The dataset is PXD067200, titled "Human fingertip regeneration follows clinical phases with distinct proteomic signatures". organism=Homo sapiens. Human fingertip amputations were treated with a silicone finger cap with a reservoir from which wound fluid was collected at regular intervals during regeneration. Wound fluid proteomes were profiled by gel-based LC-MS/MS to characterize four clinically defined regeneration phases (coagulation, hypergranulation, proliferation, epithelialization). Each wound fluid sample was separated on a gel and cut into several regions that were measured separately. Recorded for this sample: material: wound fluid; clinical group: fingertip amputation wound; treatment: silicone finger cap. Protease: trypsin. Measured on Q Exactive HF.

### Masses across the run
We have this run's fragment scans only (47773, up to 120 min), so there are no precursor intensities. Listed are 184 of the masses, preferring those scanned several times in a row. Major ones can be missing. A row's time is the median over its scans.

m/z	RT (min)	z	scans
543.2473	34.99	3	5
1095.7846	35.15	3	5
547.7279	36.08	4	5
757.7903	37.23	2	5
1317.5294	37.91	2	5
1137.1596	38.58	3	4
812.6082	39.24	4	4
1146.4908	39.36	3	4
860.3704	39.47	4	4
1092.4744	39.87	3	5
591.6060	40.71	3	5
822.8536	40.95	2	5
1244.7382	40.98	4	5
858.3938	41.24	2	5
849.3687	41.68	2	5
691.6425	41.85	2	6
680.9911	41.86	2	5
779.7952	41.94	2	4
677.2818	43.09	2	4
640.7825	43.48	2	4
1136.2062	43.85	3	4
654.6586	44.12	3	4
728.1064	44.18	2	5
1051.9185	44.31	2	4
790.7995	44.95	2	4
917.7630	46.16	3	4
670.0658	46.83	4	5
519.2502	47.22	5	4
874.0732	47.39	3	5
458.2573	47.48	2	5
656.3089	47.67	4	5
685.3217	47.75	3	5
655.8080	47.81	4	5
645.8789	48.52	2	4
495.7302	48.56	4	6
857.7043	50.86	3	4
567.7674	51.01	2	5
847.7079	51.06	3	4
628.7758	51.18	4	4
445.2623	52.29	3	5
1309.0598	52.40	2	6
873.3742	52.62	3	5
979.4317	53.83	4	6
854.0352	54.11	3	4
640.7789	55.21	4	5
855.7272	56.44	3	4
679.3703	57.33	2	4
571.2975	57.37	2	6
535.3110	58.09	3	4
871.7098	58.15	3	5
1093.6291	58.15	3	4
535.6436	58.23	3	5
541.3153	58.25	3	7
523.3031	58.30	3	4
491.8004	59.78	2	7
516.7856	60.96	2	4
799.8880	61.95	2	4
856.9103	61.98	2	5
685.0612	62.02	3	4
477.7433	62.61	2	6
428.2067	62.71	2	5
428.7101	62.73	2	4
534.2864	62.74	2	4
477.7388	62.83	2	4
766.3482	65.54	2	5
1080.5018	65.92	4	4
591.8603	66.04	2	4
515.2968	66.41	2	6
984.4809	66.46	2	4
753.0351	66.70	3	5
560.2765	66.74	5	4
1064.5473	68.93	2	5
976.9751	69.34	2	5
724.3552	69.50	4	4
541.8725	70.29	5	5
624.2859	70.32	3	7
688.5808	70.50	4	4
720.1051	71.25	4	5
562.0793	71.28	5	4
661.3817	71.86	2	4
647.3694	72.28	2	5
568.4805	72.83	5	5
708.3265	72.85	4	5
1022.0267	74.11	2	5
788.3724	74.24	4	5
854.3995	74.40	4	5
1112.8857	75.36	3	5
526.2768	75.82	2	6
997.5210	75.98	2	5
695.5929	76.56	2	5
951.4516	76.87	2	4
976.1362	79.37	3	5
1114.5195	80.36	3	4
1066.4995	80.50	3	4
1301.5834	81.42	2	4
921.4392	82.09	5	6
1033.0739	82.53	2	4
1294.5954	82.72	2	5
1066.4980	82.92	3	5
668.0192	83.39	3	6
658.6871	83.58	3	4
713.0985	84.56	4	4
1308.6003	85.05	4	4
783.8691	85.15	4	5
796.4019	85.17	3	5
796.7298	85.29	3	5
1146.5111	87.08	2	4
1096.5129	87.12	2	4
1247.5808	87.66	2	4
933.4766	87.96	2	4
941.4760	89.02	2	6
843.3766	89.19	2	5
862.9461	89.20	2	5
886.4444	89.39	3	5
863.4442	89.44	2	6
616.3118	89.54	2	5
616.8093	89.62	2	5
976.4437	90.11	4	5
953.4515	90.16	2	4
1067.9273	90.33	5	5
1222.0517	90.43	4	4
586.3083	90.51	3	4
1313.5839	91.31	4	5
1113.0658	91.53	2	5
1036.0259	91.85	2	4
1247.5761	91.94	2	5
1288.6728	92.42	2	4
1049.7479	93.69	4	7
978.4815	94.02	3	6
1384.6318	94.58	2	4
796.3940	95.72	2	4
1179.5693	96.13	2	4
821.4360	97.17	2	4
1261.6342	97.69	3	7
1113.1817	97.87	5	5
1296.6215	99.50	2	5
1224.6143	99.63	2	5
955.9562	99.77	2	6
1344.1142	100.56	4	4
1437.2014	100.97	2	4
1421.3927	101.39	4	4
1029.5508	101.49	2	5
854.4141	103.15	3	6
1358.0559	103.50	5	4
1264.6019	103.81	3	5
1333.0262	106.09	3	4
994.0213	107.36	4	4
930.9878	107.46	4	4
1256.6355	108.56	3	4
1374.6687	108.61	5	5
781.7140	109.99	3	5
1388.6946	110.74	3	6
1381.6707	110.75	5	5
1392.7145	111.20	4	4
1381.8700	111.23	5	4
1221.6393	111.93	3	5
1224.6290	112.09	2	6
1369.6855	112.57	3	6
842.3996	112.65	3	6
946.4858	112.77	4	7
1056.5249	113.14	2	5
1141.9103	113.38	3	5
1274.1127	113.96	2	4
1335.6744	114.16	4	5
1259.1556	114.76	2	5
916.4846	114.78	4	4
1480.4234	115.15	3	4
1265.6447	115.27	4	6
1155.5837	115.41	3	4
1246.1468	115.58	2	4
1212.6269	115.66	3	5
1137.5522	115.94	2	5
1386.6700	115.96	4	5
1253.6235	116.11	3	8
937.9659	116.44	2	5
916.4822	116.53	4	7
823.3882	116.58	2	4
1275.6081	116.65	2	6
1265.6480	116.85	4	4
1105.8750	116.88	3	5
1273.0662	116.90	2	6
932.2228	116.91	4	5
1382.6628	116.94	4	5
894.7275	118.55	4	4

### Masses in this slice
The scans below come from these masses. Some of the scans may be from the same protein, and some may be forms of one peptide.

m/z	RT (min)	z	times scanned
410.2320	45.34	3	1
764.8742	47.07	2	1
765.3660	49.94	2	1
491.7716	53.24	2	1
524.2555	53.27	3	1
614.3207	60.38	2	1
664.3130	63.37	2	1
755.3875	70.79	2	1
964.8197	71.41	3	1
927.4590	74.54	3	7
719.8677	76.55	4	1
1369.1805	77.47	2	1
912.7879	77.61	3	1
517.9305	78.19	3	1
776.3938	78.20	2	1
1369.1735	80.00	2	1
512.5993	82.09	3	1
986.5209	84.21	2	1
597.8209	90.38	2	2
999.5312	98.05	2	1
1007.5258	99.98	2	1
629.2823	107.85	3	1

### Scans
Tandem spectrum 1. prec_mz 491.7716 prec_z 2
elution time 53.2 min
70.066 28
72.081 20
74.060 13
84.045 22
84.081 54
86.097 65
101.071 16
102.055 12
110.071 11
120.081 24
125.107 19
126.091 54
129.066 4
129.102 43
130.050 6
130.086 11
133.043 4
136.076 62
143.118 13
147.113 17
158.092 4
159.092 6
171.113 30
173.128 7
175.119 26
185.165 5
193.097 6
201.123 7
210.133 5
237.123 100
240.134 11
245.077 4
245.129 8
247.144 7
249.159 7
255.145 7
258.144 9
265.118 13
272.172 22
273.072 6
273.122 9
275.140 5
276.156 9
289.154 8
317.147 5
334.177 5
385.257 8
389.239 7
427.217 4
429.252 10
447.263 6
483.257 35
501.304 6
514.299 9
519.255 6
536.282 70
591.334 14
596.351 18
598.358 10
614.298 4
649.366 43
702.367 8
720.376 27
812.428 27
Putative peptide: [Acetyl]-KYLPTYR
Certainty: medium, 65%
Runners-up: K[Acetyl]YLPTYR (very low, 25%)
From: Myeloperoxidase (MPO, P05164)
Assigned peaks (best match): {"70.066": "imm P", "74.060": "imm T", "84.081": "imm K-NH3", "86.097": "imm L/I", "136.076": "imm Y", "143.118": "a1", "158.092": "y1-NH3", "171.113": "b1", "175.119": "y1", "317.147": "b2-NH3", "334.177": "b2", "429.252": "b3-H2O", "447.263": "b3", "483.257": "p-NH3(2+)", "519.255": "y4-NH3", "536.282": "y4", "649.366": "y5", "812.428": "y6"}

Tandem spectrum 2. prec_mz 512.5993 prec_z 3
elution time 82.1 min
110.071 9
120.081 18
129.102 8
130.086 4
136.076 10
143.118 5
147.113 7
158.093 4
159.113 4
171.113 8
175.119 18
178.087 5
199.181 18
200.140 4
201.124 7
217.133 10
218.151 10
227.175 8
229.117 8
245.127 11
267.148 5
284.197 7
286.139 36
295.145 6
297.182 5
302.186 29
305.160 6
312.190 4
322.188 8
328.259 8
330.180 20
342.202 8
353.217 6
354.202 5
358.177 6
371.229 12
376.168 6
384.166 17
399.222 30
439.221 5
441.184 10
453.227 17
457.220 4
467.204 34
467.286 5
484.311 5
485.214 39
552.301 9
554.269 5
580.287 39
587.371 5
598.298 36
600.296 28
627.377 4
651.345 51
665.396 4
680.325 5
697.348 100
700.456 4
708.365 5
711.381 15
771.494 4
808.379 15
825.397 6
Putative peptide: [Delta:H(2)C(2)]-YGHTLIQPFMFR
Certainty: fairly high, 90%
From: Myeloperoxidase (MPO, P05164)
Assigned peaks: {"110.071": "imm H", "120.081": "imm F", "136.076": "imm Y", "158.093": "y1-NH3", "175.119": "y1", "199.181": "internal LI-CO", "217.133": "internal PF-CO", "227.175": "internal LI", "245.127": "internal PF", "305.160": "y2-NH3", "322.188": "y2", "376.168": "internal PFM", "384.166": "b3", "453.227": "y3", "457.220": "a4", "467.204": "b4-H2O", "485.214": "b4", "580.287": "b5-H2O", "598.298": "b5", "600.296": "y4", "680.325": "y5-NH3", "697.348": "y5", "711.381": "b6", "808.379": "y6-NH3"}

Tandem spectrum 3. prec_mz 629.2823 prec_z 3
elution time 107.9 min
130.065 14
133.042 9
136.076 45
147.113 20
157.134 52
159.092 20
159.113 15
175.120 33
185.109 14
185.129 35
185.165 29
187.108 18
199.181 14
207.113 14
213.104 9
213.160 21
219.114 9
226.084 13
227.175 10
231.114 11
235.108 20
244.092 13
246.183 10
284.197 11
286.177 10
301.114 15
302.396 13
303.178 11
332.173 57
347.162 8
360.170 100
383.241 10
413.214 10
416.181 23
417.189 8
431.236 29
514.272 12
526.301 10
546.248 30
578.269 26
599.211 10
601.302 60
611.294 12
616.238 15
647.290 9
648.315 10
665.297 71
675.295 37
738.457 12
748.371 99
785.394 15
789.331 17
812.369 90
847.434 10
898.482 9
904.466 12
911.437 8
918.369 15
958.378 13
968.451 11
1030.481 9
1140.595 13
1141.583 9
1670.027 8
Putative peptide: [Delta:H(2)C(2)]-FWWENEGVFSM[Oxidation]QQR
Certainty: fairly high, 85%
From: Myeloperoxidase (MPO, P05164)
Assigned peaks: {"159.092": "imm W", "175.120": "y1", "207.113": "internal FS-CO", "226.084": "internal EN-H2O", "235.108": "internal FS", "244.092": "internal EN", "301.114": "internal NEG", "303.178": "y2", "332.173": "a2", "360.170": "b2", "431.236": "y3", "514.272": "y4-CH4SO", "546.248": "b3", "578.269": "y4", "601.302": "y5-CH4SO", "647.290": "y5-H2O", "665.297": "y5", "675.295": "b4", "748.371": "y6-CH4SO", "789.331": "b5", "812.369": "y6", "847.434": "y7-CH4SO", "904.466": "y8-CH4SO", "911.437": "y7", "918.369": "b6", "958.378": "b7-NH3", "968.451": "y8"}

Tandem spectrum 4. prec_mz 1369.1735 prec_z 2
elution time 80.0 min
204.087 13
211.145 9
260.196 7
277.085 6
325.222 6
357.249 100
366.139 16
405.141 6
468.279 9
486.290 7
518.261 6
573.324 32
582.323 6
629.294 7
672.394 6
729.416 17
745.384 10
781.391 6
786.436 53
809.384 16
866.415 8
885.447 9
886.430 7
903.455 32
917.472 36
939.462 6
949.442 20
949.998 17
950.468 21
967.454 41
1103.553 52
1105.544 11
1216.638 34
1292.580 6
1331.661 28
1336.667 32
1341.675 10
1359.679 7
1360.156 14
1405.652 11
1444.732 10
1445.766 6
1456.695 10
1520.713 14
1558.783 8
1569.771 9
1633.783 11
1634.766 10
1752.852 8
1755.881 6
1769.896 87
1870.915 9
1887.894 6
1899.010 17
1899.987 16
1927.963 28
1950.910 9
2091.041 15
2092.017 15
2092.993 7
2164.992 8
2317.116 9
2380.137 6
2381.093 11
Putative peptide: KLM[Oxidation]EQYGTPNNIDIWMGGVSEPLK picked at isotope +1
Certainty: high, 99%
From: Myeloperoxidase (MPO, P05164)
Assigned peaks: {"211.145": "internal PL", "260.196": "y2", "277.085": "internal M[Oxidation]E", "325.222": "b3-CH4SO", "357.249": "y3", "405.141": "internal M[Oxidation]EQ", "468.279": "y4-H2O", "486.290": "y4", "518.261": "b4", "573.324": "y5", "582.323": "b5-CH4SO", "629.294": "b5-NH3", "672.394": "y6", "729.416": "y7", "745.384": "b6-CH4SO", "781.391": "a6", "786.436": "y8", "809.384": "b6", "866.415": "b7", "885.447": "y16(2+)", "903.455": "b8-CH4SO", "917.472": "y9", "939.462": "a8", "949.442": "b8-H2O", "967.454": "b8", "1103.553": "y10", "1216.638": "y11", "1292.580": "b11", "1331.661": "y12", "1336.667": "p-CH4SO(2+)", "1341.675": "b12-CH4SO", "1359.679": "p-H2O(2+)", "1360.156": "p-NH3(2+)", "1405.652": "b12", "1444.732": "y13", "1456.695": "b13-CH4SO", "1520.713": "b13", "1558.783": "y14", "1633.783": "b14", "1752.852": "y16-NH3", "1769.896": "y16", "1870.915": "y17", "1927.963": "y18", "1950.910": "b16", "2091.041": "y19", "2380.137": "b21"}

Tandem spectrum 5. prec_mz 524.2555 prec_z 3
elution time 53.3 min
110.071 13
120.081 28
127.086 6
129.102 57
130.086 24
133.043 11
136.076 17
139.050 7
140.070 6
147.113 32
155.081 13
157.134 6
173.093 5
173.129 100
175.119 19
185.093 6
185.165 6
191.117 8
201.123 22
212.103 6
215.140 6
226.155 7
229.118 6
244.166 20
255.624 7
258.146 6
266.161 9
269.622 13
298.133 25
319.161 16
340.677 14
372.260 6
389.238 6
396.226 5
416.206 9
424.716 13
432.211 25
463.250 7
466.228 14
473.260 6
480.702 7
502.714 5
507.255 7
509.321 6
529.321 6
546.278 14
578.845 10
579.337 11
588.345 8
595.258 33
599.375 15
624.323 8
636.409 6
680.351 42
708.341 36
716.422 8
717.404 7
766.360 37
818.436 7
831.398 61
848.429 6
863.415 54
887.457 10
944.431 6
Putative peptide: [Acetyl]-SRDHGLPGYNAWR
Certainty: low, 55%
From: Myeloperoxidase (MPO, P05164) (or a close relative), if the peptide is right
Assigned peaks: {"110.071": "imm H", "136.076": "imm Y", "175.119": "y1", "269.622": "b4(2+)", "298.133": "b5(2+)", "432.211": "y7(2+)", "546.278": "y4", "595.258": "b5", "680.351": "a6", "708.341": "b6", "766.360": "y6", "863.415": "y7"}

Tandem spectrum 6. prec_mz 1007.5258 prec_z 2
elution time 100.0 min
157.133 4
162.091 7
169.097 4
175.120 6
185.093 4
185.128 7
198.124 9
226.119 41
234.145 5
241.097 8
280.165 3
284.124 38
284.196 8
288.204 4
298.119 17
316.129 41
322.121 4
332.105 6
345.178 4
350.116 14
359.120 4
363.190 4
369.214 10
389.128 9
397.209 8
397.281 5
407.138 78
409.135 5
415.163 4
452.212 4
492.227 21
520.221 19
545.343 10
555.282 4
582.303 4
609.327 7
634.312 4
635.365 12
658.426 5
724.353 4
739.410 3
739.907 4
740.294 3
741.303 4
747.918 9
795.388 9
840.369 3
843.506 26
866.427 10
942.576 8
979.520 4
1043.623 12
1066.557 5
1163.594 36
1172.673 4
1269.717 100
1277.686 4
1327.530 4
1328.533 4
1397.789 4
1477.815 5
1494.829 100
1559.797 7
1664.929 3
Putative peptide: [Acetyl]-FC[Carbamidomethyl]GLPQPETVGQLGTVLR
Certainty: fairly high, 90%
From: Myeloperoxidase (MPO, P05164)
Assigned peaks: {"162.091": "a1", "175.120": "y1", "198.124": "internal PQ-CO", "226.119": "internal PQ", "288.204": "y2", "322.121": "a2", "332.105": "b2-H2O", "350.116": "b2", "389.128": "b3-H2O", "407.138": "b3", "452.212": "internal PQPE", "492.227": "a4", "520.221": "b4", "545.343": "y5", "635.365": "y12(2+)", "658.426": "y6", "739.410": "y14-NH3(2+)", "739.907": "y14-NH3(2+) M+1", "747.918": "y14(2+)", "843.506": "y8", "942.576": "y9", "1043.623": "y10", "1172.673": "y11", "1269.717": "y12", "1397.789": "y13", "1477.815": "y14-NH3", "1494.829": "y14", "1664.929": "y16"}

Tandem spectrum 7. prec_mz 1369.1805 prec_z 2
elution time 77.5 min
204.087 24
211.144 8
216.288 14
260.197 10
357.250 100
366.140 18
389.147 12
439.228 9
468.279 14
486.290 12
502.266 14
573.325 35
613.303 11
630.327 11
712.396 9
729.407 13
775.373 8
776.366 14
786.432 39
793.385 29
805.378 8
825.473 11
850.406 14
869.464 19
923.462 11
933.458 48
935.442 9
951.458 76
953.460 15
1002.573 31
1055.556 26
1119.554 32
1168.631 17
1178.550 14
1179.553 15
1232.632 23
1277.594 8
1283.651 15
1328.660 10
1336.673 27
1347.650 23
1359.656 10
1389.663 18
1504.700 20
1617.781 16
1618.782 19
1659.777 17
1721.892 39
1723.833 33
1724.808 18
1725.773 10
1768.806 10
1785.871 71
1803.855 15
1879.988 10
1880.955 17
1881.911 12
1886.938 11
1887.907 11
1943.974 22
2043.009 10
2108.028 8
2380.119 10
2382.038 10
Putative peptide: KLMEQYGTPNNIDIWM[Oxidation]GGVSEPLK picked at isotope +1
Certainty: high, 99%
From: Myeloperoxidase (MPO, P05164)
Assigned peaks: {"211.144": "internal PL", "260.197": "y2", "357.250": "y3", "389.147": "internal MEQ", "439.228": "internal PNNI", "468.279": "y4-H2O", "486.290": "y4", "502.266": "b4", "573.325": "y5", "613.303": "b5-NH3", "630.327": "b5", "712.396": "y7-NH3", "729.407": "y7", "775.373": "b6-H2O", "776.366": "b6-NH3", "786.432": "y8", "793.385": "b6", "850.406": "b7", "869.464": "y9-CH4SO", "923.462": "a8", "933.458": "y9", "935.442": "y17-NH3(2+)", "951.458": "b8", "1119.554": "y10", "1168.631": "y11-CH4SO", "1232.632": "y11", "1283.651": "y12-CH4SO", "1336.673": "p-CH4SO(2+)", "1347.650": "y12", "1359.656": "p-H2O(2+)", "1389.663": "b12", "1504.700": "b13", "1617.781": "b14", "1618.782": "b14 M+1", "1785.871": "y16", "1803.855": "b15", "1886.938": "y17", "1943.974": "y18", "2043.009": "y19-CH4SO", "2380.119": "b21"}

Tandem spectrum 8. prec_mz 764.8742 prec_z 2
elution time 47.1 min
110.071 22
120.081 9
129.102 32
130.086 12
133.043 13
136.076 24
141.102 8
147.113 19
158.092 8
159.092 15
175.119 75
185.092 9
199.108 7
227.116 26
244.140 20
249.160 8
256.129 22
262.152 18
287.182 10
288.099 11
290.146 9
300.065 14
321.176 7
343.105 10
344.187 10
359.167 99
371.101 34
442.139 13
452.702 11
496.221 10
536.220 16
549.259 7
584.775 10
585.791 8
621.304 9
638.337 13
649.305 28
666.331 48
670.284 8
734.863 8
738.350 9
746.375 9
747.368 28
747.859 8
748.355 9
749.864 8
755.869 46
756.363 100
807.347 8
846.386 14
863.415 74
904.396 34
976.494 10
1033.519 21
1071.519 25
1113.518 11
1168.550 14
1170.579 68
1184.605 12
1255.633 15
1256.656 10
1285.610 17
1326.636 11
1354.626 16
Putative peptide: SRDHGLPGYNAWR
Certainty: high, 99%
From: Myeloperoxidase (MPO, P05164) (or a close relative)
Assigned peaks: {"110.071": "imm H", "136.076": "imm Y", "158.092": "y1-NH3", "159.092": "imm W", "175.119": "y1", "227.116": "b2-NH3", "244.140": "b2", "359.167": "b3", "496.221": "b4", "536.220": "b5-NH3", "549.259": "b10(2+)", "584.775": "b11(2+)", "585.791": "y10(2+)", "638.337": "a6", "649.305": "b6-NH3", "666.331": "b6", "755.869": "p-H2O(2+)", "756.363": "p-NH3(2+)", "846.386": "y7-NH3", "863.415": "y7", "976.494": "y8", "1033.519": "y9", "1168.550": "b11", "1170.579": "y10", "1285.610": "y11", "1326.636": "a12", "1354.626": "b12"}

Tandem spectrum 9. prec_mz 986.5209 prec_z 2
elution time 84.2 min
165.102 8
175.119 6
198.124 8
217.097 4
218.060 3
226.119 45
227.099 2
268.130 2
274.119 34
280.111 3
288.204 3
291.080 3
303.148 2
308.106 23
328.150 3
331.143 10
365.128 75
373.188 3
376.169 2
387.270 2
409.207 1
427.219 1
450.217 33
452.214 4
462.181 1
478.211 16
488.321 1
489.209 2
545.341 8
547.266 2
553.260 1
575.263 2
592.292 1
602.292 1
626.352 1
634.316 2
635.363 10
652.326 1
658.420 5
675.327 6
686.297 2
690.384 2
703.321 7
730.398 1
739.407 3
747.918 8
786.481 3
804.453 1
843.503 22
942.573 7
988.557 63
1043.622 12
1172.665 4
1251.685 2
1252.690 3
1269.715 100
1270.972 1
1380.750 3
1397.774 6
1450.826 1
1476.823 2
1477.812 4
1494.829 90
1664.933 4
Relative to scan 6, the neutral mass is about 42.01 Da lighter. Recurring here: that scan's y10, y11, y12, y12(2+), y13, y14, y14(2+) and y16. Shifted by that mass: scan 6's b2 to 308.106, b3 to 365.128, b4 to 478.211.
Putative peptide: FC[Carbamidomethyl]GLPQPETVGQLGTVLR
Certainty: high, 99%
From: Myeloperoxidase (MPO, P05164)
Assigned peaks: {"175.119": "y1", "198.124": "internal PQ-CO", "218.060": "internal C[Carbamidomethyl]G", "226.119": "internal PQ", "280.111": "a2", "288.204": "y2", "308.106": "b2", "328.150": "internal PET", "331.143": "internal C[Carbamidomethyl]GL", "365.128": "b3", "387.270": "y3", "427.219": "internal PETV", "450.217": "a4", "452.214": "internal PQPE", "478.211": "b4", "488.321": "y4", "545.341": "y5", "547.266": "a5", "553.260": "internal PQPET", "575.263": "b5", "626.352": "y12-H2O(2+)", "635.363": "y12(2+)", "652.326": "internal PQPETV", "658.420": "y6", "675.327": "a6", "686.297": "b6-NH3", "690.384": "y13-H2O(2+)", "703.321": "b6", "739.407": "y14-NH3(2+)", "747.918": "y14(2+)", "786.481": "y7", "804.453": "y15(2+)", "843.503": "y8", "942.573": "y9", "1043.622": "y10", "1172.665": "y11", "1252.690": "y12-NH3", "1269.715": "y12", "1380.750": "y13-NH3", "1397.774": "y13", "1476.823": "y14-H2O", "1477.812": "y14-NH3", "1494.829": "y14", "1664.933": "y16"}

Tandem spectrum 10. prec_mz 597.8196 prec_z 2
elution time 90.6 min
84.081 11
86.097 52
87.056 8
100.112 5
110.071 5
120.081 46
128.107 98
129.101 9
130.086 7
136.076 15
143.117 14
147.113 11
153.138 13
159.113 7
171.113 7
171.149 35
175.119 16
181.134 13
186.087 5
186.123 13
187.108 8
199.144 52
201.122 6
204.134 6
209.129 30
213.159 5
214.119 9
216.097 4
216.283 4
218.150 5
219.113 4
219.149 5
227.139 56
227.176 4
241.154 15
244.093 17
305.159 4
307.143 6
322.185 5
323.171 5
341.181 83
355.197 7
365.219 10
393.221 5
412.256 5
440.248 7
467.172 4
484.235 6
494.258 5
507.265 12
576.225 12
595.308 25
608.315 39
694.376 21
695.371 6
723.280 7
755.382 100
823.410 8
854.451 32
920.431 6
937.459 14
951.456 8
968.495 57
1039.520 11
Putative peptide: [Acetyl]-IANVFTNAFR
Certainty: medium, 75%
From: Myeloperoxidase (MPO, P05164), if the peptide is right
Assigned peaks: {"86.097": "imm L/I", "87.056": "imm N", "120.081": "imm F", "128.107": "a1", "175.119": "y1", "186.087": "internal AN", "186.123": "internal NV-CO", "199.144": "a2", "209.129": "b2-H2O", "214.119": "internal NV", "216.097": "internal TN", "219.113": "internal AF", "227.139": "b2", "305.159": "y2-NH3", "322.185": "y2", "323.171": "b3-H2O", "341.181": "b3", "393.221": "y3", "412.256": "a4", "440.248": "b4", "507.265": "y4", "608.315": "y5", "755.382": "y6", "854.451": "y7", "968.495": "y8", "1039.520": "y9"}

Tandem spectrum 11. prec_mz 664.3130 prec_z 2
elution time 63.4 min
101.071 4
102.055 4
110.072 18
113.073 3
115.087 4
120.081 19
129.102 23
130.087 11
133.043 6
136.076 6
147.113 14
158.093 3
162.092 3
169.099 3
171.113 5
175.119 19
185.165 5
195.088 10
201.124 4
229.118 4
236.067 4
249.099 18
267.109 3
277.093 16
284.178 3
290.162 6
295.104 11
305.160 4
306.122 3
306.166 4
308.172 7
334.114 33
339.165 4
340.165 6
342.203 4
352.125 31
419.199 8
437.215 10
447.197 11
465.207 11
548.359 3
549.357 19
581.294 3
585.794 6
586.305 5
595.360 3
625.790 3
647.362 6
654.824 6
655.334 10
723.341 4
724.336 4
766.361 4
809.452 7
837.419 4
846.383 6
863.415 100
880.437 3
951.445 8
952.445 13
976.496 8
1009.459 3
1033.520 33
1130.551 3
Compared with scan 8, this peptide measures about 201.12 Da lighter. Recurring here: that scan's y1, y7, y8, y9 and y10(2+). Moved by the same mass: that scan's b4 to 295.104 (b2 here), b6 to 465.207 (b4 here).
Putative peptide: [Acetyl]-DHGLPGYNAWR
Certainty: medium, 80%
From: Myeloperoxidase (MPO, P05164) (or a close relative), if the peptide is right
Assigned peaks: {"110.072": "imm H", "136.076": "imm Y", "158.093": "y1-NH3", "171.113": "internal GL", "175.119": "y1", "195.088": "internal HG", "267.109": "a2", "277.093": "b2-H2O", "295.104": "b2", "308.172": "internal HGL", "334.114": "b3-H2O", "352.125": "b3", "437.215": "a4", "447.197": "b4-H2O", "465.207": "b4", "585.794": "y10(2+)", "766.361": "y6", "846.383": "y7-NH3", "863.415": "y7", "976.496": "y8", "1033.520": "y9"}

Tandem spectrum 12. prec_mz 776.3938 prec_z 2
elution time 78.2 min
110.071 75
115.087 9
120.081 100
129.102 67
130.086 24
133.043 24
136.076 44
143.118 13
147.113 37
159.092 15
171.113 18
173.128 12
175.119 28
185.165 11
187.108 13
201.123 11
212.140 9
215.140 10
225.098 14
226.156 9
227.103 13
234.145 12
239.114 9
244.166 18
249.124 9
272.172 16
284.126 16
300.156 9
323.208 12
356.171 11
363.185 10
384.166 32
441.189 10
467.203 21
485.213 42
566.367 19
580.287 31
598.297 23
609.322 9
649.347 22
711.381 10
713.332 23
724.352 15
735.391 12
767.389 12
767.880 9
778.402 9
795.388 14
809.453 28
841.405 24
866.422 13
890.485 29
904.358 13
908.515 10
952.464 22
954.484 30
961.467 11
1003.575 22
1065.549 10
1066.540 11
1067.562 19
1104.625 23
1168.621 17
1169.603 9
Compared with scan 2, this peptide measures about 16.00 Da heavier. Recurring here: scan 2's b3, b4, b5, b6 and y1.
Putative peptide: [Delta:H(2)C(2)]-YGHTLIQPFM[Oxidation]FR
Certainty: fairly high, 85%
From: Myeloperoxidase (MPO, P05164)
Assigned peaks: {"110.071": "imm H", "120.081": "imm F", "136.076": "imm Y", "175.119": "y1", "215.140": "internal TL", "239.114": "internal HT", "356.171": "a3", "384.166": "b3", "467.203": "b4-H2O", "485.213": "b4", "580.287": "b5-H2O", "598.297": "b5", "649.347": "y5-CH4SO", "711.381": "b6", "767.389": "p-H2O(2+)", "767.880": "p-NH3(2+)", "841.405": "y6", "890.485": "y7-CH4SO", "954.484": "y7", "1003.575": "y8-CH4SO", "1065.549": "b9-H2O", "1066.540": "b9-NH3", "1067.562": "y8", "1104.625": "y9-CH4SO", "1168.621": "y9"}

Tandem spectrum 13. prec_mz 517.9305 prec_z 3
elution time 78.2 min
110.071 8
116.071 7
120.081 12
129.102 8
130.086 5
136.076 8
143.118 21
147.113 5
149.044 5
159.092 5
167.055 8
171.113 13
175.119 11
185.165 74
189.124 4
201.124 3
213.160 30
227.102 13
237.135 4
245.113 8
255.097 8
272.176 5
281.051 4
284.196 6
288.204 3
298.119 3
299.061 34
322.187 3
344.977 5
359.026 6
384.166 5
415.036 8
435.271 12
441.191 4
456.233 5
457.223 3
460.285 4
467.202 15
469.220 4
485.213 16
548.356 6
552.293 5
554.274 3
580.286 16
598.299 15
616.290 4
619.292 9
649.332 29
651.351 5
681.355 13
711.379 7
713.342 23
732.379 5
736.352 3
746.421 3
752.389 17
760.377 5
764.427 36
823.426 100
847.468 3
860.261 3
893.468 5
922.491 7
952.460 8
The same neutral mass as scan 12, at another charge and at about the same time. Shared peaks include scan 12's b3, b4, b5, b6 and y1.
Putative peptide: [Delta:H(2)C(2)]-YGHTLIQPFM[Oxidation]FR
Certainty: fairly high, 85%
From: Myeloperoxidase (MPO, P05164)
Assigned peaks: {"110.071": "imm H", "120.081": "imm F", "136.076": "imm Y", "175.119": "y1", "322.187": "y2", "384.166": "b3", "467.202": "b4-H2O", "469.220": "y3", "485.213": "b4", "552.293": "y4-CH4SO", "580.286": "b5-H2O", "598.299": "b5", "616.290": "y4", "711.379": "b6", "713.342": "y5"}

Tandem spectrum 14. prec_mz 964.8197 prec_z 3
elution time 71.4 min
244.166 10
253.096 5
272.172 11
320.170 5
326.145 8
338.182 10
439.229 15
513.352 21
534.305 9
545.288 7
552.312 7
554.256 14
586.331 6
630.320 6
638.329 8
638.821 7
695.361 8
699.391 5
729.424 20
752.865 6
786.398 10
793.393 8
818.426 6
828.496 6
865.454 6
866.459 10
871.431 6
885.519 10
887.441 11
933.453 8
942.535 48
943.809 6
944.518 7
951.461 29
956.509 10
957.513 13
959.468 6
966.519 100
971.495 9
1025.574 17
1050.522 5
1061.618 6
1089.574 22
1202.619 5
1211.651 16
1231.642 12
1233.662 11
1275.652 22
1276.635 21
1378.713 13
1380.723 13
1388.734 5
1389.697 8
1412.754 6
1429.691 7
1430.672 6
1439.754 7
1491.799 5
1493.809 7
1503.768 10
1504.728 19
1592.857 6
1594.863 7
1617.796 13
Putative peptide: KLMEQYGTPNNIDIWM[Oxidation]GGVSEPLKR
Certainty: high, 99%
From: Myeloperoxidase (MPO, P05164)
Assigned peaks: {"326.145": "internal PNN", "439.229": "internal PNNI", "513.352": "y4", "545.288": "y10(2+)", "554.256": "internal PNNID", "630.320": "b5", "638.329": "y11(2+)", "729.424": "y6", "752.865": "b13(2+)", "793.393": "b6", "828.496": "y7", "885.519": "y8", "933.453": "b8-H2O", "942.535": "y9", "951.461": "b8", "971.495": "y17(2+)", "1025.574": "y10-CH4SO", "1050.522": "y19(2+)", "1089.574": "y10", "1211.651": "y11-CH4SO", "1275.652": "y11", "1388.734": "y12", "1389.697": "b12", "1503.768": "y13", "1504.728": "b13", "1617.796": "b14"}

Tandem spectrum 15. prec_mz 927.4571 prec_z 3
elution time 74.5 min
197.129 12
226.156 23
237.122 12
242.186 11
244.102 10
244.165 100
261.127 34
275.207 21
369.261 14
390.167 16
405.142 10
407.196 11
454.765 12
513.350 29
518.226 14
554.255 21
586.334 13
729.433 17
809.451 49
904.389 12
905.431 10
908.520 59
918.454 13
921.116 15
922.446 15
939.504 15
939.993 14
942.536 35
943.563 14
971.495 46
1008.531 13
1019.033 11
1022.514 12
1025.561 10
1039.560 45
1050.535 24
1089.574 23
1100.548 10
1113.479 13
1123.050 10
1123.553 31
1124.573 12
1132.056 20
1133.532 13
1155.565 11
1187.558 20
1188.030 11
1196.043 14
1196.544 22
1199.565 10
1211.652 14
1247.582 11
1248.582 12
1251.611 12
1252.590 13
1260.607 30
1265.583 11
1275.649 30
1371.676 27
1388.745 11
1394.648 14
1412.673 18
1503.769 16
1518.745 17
Relative to scan 14, this peptide measures about 112.09 Da lighter. The peaks in common include that scan's y6, y9, y10, y11, y12, y13, y17(2+) and y19(2+). Moved by the same mass: that scan's b5 to 518.226 (b4 here).
Putative peptide: LM[Oxidation]EQYGTPNNIDIWM[Oxidation]GGVSEPLKR
Certainty: fairly high, 90%
From: Myeloperoxidase (MPO, P05164)
Assigned peaks: {"197.129": "b2-CH4SO", "261.127": "b2", "390.167": "b3", "405.142": "internal M[Oxidation]EQ", "513.350": "y4", "518.226": "b4", "554.255": "internal PNNID", "729.433": "y6", "942.536": "y9", "971.495": "y17(2+)", "1050.535": "y19(2+)", "1089.574": "y10", "1123.050": "y20-H2O(2+)", "1123.553": "y20-NH3(2+)", "1132.056": "y20(2+)", "1187.558": "y21-NH3(2+)", "1211.652": "y11-CH4SO", "1251.611": "y22-H2O(2+)", "1260.607": "y22(2+)", "1275.649": "y11", "1388.745": "y12", "1503.769": "y13"}

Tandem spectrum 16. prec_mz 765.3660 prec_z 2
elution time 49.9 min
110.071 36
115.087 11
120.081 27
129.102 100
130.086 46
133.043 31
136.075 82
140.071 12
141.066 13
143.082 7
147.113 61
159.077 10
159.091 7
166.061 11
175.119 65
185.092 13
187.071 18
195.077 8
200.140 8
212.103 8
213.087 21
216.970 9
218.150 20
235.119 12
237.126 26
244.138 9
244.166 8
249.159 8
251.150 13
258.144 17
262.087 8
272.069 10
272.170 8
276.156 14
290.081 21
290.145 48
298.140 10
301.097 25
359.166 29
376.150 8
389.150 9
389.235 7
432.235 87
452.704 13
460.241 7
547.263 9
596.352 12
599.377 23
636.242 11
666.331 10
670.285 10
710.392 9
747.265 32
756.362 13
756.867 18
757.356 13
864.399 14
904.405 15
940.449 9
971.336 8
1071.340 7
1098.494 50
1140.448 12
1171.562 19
Relative to scan 8, the neutral mass is about 0.98 Da heavier. Shared peaks include that scan's b2, b3, b6 and y1. Shifted by that mass: scan 8's y7 to 864.399, y10 to 1171.562.
Putative peptide: SRDHGLPGYN[Deamidated]AWR
Certainty: high, 99%
From: Myeloperoxidase (MPO, P05164) (or a close relative)
Assigned peaks: {"110.071": "imm H", "136.075": "imm Y", "159.091": "imm W", "175.119": "y1", "244.138": "b2", "359.166": "b3", "432.235": "y3", "547.263": "y4", "666.331": "b6", "756.362": "p-H2O(2+)", "756.867": "p-H2O(2+) M+1", "864.399": "y7", "1098.494": "b10", "1171.562": "y10"}

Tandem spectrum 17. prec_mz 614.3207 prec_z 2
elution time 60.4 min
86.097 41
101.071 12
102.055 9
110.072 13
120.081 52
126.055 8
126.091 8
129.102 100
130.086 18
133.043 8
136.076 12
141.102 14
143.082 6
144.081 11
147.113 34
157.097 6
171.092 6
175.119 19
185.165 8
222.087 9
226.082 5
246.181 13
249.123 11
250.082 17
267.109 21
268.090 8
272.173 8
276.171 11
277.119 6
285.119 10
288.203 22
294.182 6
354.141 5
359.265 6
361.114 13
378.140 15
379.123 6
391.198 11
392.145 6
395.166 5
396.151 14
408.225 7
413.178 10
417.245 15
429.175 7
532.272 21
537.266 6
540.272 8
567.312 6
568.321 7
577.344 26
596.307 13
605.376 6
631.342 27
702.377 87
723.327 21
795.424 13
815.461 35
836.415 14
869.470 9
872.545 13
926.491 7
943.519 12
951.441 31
Putative peptide: [Acetyl]-QNQIAVDEIR
Certainty: medium, 75%
From: Myeloperoxidase (MPO, P05164), if the peptide is right
Assigned peaks: {"86.097": "imm L/I", "101.071": "imm Q", "102.055": "imm E", "143.082": "a1", "175.119": "y1", "267.109": "b2-H2O", "268.090": "b2-NH3", "285.119": "b2", "288.203": "y2", "395.166": "b3-H2O", "396.151": "b3-NH3", "413.178": "b3", "417.245": "y3", "532.272": "y4", "631.342": "y5", "702.377": "y6", "815.461": "y7", "926.491": "y8-NH3", "943.519": "y8"}

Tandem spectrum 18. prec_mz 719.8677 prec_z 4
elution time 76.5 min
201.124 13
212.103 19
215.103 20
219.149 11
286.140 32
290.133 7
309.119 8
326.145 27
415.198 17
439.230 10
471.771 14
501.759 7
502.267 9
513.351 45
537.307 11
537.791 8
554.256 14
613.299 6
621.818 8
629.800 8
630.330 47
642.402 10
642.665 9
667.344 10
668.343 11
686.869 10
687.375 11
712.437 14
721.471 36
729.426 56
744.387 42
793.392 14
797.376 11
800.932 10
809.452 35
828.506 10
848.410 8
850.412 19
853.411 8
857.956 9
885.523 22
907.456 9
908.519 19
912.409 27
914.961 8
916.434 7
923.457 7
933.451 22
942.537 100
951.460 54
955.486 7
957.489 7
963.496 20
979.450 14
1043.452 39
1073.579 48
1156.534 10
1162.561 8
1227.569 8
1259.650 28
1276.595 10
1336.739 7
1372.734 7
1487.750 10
Compared with scan 14, the neutral mass is about 16.00 Da lighter. The peaks in common include that scan's b5, b6, b8, y4, y6, y7, y8 and y9. Moved by the same mass, divided by the ion's charge: that scan's y10 to 1073.579, y11 to 1259.650, y12 to 1372.734, y13 to 1487.750, y17(2+) to 963.496.
Putative peptide: KLMEQYGTPNNIDIWMGGVSEPLKR
Certainty: high, 99%
From: Myeloperoxidase (MPO, P05164)
Assigned peaks: {"212.103": "internal PN", "326.145": "internal PNN", "415.198": "internal DIW", "439.230": "internal PNNI", "471.771": "y9(2+)", "502.267": "b4", "513.351": "y4", "554.256": "internal PNNID", "613.299": "b5-NH3", "621.818": "y11-NH3(2+)", "629.800": "b11-H2O(2+)", "630.330": "b5", "642.402": "y5", "642.665": "y17(3+)", "667.344": "internal PNNIDI", "686.869": "y12(2+)", "687.375": "y12(2+) M+1", "729.426": "y6", "744.387": "y13(2+)", "793.392": "b6", "800.932": "y14(2+)", "828.506": "y7", "850.412": "b7", "857.956": "y15(2+)", "885.523": "y8", "914.961": "y16(2+)", "933.451": "b8-H2O", "942.537": "y9", "951.460": "b8", "963.496": "y17(2+)", "1073.579": "y10", "1162.561": "b10", "1259.650": "y11", "1276.595": "b11", "1372.734": "y12", "1487.750": "y13"}

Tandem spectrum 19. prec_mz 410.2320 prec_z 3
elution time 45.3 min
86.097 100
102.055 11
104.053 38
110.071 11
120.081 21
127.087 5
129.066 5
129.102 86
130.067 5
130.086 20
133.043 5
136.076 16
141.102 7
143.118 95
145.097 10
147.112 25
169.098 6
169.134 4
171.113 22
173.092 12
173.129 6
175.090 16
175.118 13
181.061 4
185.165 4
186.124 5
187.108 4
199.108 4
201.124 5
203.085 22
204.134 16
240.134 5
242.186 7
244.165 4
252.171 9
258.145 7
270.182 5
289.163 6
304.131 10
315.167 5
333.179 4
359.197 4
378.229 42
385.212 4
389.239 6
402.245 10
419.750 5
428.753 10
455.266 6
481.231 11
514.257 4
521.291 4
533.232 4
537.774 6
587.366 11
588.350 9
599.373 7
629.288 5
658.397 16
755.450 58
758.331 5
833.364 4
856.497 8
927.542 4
Putative peptide: GLMATPAK[Carbamidomethyl]LNR
Certainty: fairly high, 90%
From: Myeloperoxidase (MPO, P05164) (or a close relative)
Assigned peaks: {"86.097": "imm L/I", "104.053": "imm M", "141.102": "internal PA-CO", "143.118": "a2", "145.097": "internal AT-CO", "169.098": "internal PA", "171.113": "b2", "173.092": "internal AT", "175.090": "internal MA-CO", "175.118": "y1", "199.108": "internal TP", "203.085": "internal MA", "289.163": "y2", "304.131": "internal MAT", "378.229": "y6(2+)", "402.245": "y3", "419.750": "y7-H2O(2+)", "428.753": "y7(2+)", "455.266": "y8-H2O(2+)", "587.366": "y4", "658.397": "y5", "755.450": "y6", "856.497": "y7", "927.542": "y8"}

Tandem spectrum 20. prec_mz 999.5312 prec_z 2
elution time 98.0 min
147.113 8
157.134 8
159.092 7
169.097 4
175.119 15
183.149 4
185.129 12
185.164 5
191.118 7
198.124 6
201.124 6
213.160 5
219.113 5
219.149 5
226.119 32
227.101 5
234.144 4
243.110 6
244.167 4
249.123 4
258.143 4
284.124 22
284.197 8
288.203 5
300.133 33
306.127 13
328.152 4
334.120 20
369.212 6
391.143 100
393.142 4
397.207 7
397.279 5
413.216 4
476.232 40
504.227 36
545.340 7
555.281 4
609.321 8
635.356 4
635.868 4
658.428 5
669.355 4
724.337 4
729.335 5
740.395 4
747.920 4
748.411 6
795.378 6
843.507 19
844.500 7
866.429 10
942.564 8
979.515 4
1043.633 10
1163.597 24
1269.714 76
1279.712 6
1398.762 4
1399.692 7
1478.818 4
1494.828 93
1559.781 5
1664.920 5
Compared with scan 9, this peptide measures about 26.02 Da heavier. The peaks in common include that scan's y8, y9, y10, y12, y12(2+), y14, y14(2+) and y16. Moved by the same mass: that scan's b2 to 334.120, b3 to 391.143, b4 to 504.227, b6 to 729.335.
Putative peptide: [Delta:H(2)C(2)]-FC[Carbamidomethyl]GLPQPETVGQLGTVLR
Certainty: fairly high, 90%
From: Myeloperoxidase (MPO, P05164)
Assigned peaks: {"175.119": "y1", "185.164": "internal VL-CO", "198.124": "internal PQ-CO", "201.124": "internal TV", "213.160": "internal VL", "226.119": "internal PQ", "227.101": "internal PE", "258.143": "internal TVG", "288.203": "y2", "306.127": "a2", "328.152": "internal PET", "334.120": "b2", "391.143": "b3", "476.232": "a4", "504.227": "b4", "545.340": "y5", "635.356": "y12(2+)", "658.428": "y6", "729.335": "b6", "747.920": "y14(2+)", "843.507": "y8", "942.564": "y9", "1043.633": "y10", "1269.714": "y12", "1494.828": "y14", "1664.920": "y16"}

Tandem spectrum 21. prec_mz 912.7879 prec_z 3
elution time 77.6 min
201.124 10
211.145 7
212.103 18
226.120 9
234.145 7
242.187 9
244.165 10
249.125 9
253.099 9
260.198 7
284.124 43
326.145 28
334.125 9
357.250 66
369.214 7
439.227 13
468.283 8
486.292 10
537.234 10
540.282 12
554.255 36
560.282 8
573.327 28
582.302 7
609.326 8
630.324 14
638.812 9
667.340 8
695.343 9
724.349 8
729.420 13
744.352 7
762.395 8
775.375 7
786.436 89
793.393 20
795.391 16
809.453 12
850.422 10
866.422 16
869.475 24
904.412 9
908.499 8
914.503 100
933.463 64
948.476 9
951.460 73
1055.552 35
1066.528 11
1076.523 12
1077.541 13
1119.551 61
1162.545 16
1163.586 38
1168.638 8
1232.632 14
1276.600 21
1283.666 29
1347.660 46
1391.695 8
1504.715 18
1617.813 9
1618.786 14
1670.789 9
Compared with scan 14, the neutral mass is about 156.10 Da lighter. Shared peaks include scan 14's b5, b6, b8, b13 and b14. Moved by the same mass: scan 14's y4 to 357.250 (y3 here), y6 to 573.327 (y5 here), y8 to 729.420 (y7 here), y9 to 786.436 (y8 here), y10 to 933.463 (y9 here).
Putative peptide: KLMEQYGTPNNIDIWM[Oxidation]GGVSEPLK
Certainty: high, 99%
From: Myeloperoxidase (MPO, P05164)
Assigned peaks: {"211.145": "internal PL", "212.103": "internal PN", "242.187": "b2", "260.198": "y2", "326.145": "internal PNN", "334.125": "internal WM[Oxidation]", "357.250": "y3", "439.227": "internal PNNI", "468.283": "y4-H2O", "486.292": "y4", "554.255": "internal PNNID", "560.282": "y10(2+)", "573.327": "y5", "630.324": "b5", "638.812": "b11(2+)", "667.340": "internal PNNIDI", "695.343": "b12(2+)", "729.420": "y7", "744.352": "b13-NH3(2+)", "775.375": "b6-H2O", "786.436": "y8", "793.393": "b6", "850.422": "b7", "869.475": "y9-CH4SO", "933.463": "y9", "951.460": "b8", "1055.552": "y10-CH4SO", "1119.551": "y10", "1162.545": "b10", "1168.638": "y11-CH4SO", "1232.632": "y11", "1276.600": "b11", "1283.666": "y12-CH4SO", "1347.660": "y12", "1504.715": "b13", "1617.813": "b14", "1670.789": "y15-H2O"}

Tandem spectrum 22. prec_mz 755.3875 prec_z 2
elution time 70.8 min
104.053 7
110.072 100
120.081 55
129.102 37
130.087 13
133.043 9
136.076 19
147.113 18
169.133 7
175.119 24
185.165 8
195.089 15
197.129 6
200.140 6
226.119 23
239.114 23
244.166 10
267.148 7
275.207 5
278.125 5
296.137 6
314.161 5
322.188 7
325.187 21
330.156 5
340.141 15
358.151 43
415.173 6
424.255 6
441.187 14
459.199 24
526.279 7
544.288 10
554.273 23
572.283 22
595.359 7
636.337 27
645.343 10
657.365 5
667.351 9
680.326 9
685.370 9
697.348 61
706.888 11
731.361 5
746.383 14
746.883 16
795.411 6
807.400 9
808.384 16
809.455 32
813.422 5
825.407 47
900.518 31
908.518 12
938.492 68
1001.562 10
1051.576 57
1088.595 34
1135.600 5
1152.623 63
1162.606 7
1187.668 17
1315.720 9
Against scan 2, this peptide measures about 26.02 Da lighter. Shared peaks include that scan's y1, y2 and y5. Shifted by that mass: scan 2's b3 to 358.151, b4 to 459.199, b5 to 572.283, b6 to 685.370.
Putative peptide: YGHTLIQPFMFR
Certainty: high, 99%
From: Myeloperoxidase (MPO, P05164)
Assigned peaks: {"104.053": "imm M", "110.072": "imm H", "120.081": "imm F", "136.076": "imm Y", "175.119": "y1", "195.089": "internal GH", "226.119": "internal QP", "239.114": "internal HT", "278.125": "internal GHT-H2O", "296.137": "internal GHT", "322.188": "y2", "330.156": "a3", "340.141": "b3-H2O", "358.151": "b3", "441.187": "b4-H2O", "459.199": "b4", "544.288": "a5", "554.273": "b5-H2O", "572.283": "b5", "636.337": "y10-H2O(2+)", "645.343": "y10(2+)", "667.351": "b6-H2O", "680.326": "y5-NH3", "685.370": "b6", "697.348": "y5", "746.383": "p-H2O(2+)", "746.883": "p-H2O(2+) M+1", "795.411": "b7-H2O", "808.384": "y6-NH3", "813.422": "b7", "825.407": "y6", "938.492": "y7", "1051.576": "y8", "1135.600": "y9-NH3", "1152.623": "y9"}

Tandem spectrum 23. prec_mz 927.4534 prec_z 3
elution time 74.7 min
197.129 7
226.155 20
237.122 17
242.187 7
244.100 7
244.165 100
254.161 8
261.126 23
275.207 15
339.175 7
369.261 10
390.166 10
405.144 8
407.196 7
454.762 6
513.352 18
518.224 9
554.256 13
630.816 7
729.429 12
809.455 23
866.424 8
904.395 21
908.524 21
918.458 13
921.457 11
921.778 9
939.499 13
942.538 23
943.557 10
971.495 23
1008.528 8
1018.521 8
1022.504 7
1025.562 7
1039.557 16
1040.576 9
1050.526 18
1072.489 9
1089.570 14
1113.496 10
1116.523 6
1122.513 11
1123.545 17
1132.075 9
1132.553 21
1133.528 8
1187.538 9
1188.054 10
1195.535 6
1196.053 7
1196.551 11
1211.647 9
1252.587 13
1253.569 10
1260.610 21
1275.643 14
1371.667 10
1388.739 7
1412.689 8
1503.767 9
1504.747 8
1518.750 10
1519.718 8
The same precursor as scan 15 and at about the same time. Recurring here: scan 15's y10, y11, y12, y13, y17(2+), y19(2+), y20(2+) and y22(2+).
Putative peptide: LM[Oxidation]EQYGTPNNIDIWM[Oxidation]GGVSEPLKR
Certainty: high, 99%
From: Myeloperoxidase (MPO, P05164)
Assigned peaks: {"197.129": "b2-CH4SO", "261.126": "b2", "390.166": "b3", "405.144": "internal M[Oxidation]EQ", "513.352": "y4", "518.224": "b4", "554.256": "internal PNNID", "729.429": "y6", "921.457": "p-H2O(3+)", "921.778": "p-NH3(3+)", "939.499": "y17-CH4SO(2+)", "942.538": "y9", "971.495": "y17(2+)", "1050.526": "y19(2+)", "1089.570": "y10", "1123.545": "y20-NH3(2+)", "1132.075": "y20(2+)", "1211.647": "y11-CH4SO", "1260.610": "y22(2+)", "1275.643": "y11", "1388.739": "y12", "1503.767": "y13"}

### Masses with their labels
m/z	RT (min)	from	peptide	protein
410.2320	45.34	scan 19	GLMATPAK[Carbamidomethyl]LNR	MPO (or a close relative)
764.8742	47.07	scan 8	SRDHGLPGYNAWR	MPO (or a close relative)
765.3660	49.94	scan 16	SRDHGLPGYN[Deamidated]AWR	MPO (or a close relative)
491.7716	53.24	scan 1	[Acetyl]-KYLPTYR (site uncertain)	MPO
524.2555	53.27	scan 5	[Acetyl]-SRDHGLPGYNAWR (uncertain)	MPO (or a close relative), if the peptide is right
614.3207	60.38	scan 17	[Acetyl]-QNQIAVDEIR (uncertain)	MPO, if the peptide is right
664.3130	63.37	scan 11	[Acetyl]-DHGLPGYNAWR (uncertain)	MPO (or a close relative), if the peptide is right
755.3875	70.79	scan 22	YGHTLIQPFMFR	MPO
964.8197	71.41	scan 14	KLMEQYGTPNNIDIWM[Oxidation]GGVSEPLKR	MPO
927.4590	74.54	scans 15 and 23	LM[Oxidation]EQYGTPNNIDIWM[Oxidation]GGVSEPLKR	MPO
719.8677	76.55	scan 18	KLMEQYGTPNNIDIWMGGVSEPLKR	MPO
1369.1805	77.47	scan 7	KLMEQYGTPNNIDIWM[Oxidation]GGVSEPLK picked at isotope +1	MPO
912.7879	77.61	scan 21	KLMEQYGTPNNIDIWM[Oxidation]GGVSEPLK	MPO
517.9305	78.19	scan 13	[Delta:H(2)C(2)]-YGHTLIQPFM[Oxidation]FR	MPO
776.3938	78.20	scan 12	[Delta:H(2)C(2)]-YGHTLIQPFM[Oxidation]FR	MPO
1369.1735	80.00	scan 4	KLM[Oxidation]EQYGTPNNIDIWMGGVSEPLK picked at isotope +1	MPO
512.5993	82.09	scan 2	[Delta:H(2)C(2)]-YGHTLIQPFMFR	MPO
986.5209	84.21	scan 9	FC[Carbamidomethyl]GLPQPETVGQLGTVLR	MPO
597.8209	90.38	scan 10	[Acetyl]-IANVFTNAFR (uncertain)	MPO, if the peptide is right
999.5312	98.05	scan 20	[Delta:H(2)C(2)]-FC[Carbamidomethyl]GLPQPETVGQLGTVLR	MPO
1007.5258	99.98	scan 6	[Acetyl]-FC[Carbamidomethyl]GLPQPETVGQLGTVLR	MPO
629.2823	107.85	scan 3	[Delta:H(2)C(2)]-FWWENEGVFSM[Oxidation]QQR	MPO

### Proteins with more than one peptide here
- Scans 1, 2, 3, 4, 6, 7, 8, 9, 12, 13, 14, 15, 16, 18, 19, 20, 21, 22 and 23: 9 peptides of Myeloperoxidase (MPO, P05164). These scans cover residues 474-480, 500-511, 549-559, 591-603, 605-622, 629-653 and 678-691 of its 745 residues. 2 of the peptides could also come from a close relative. Scans 5, 10, 11 and 17 may belong here too.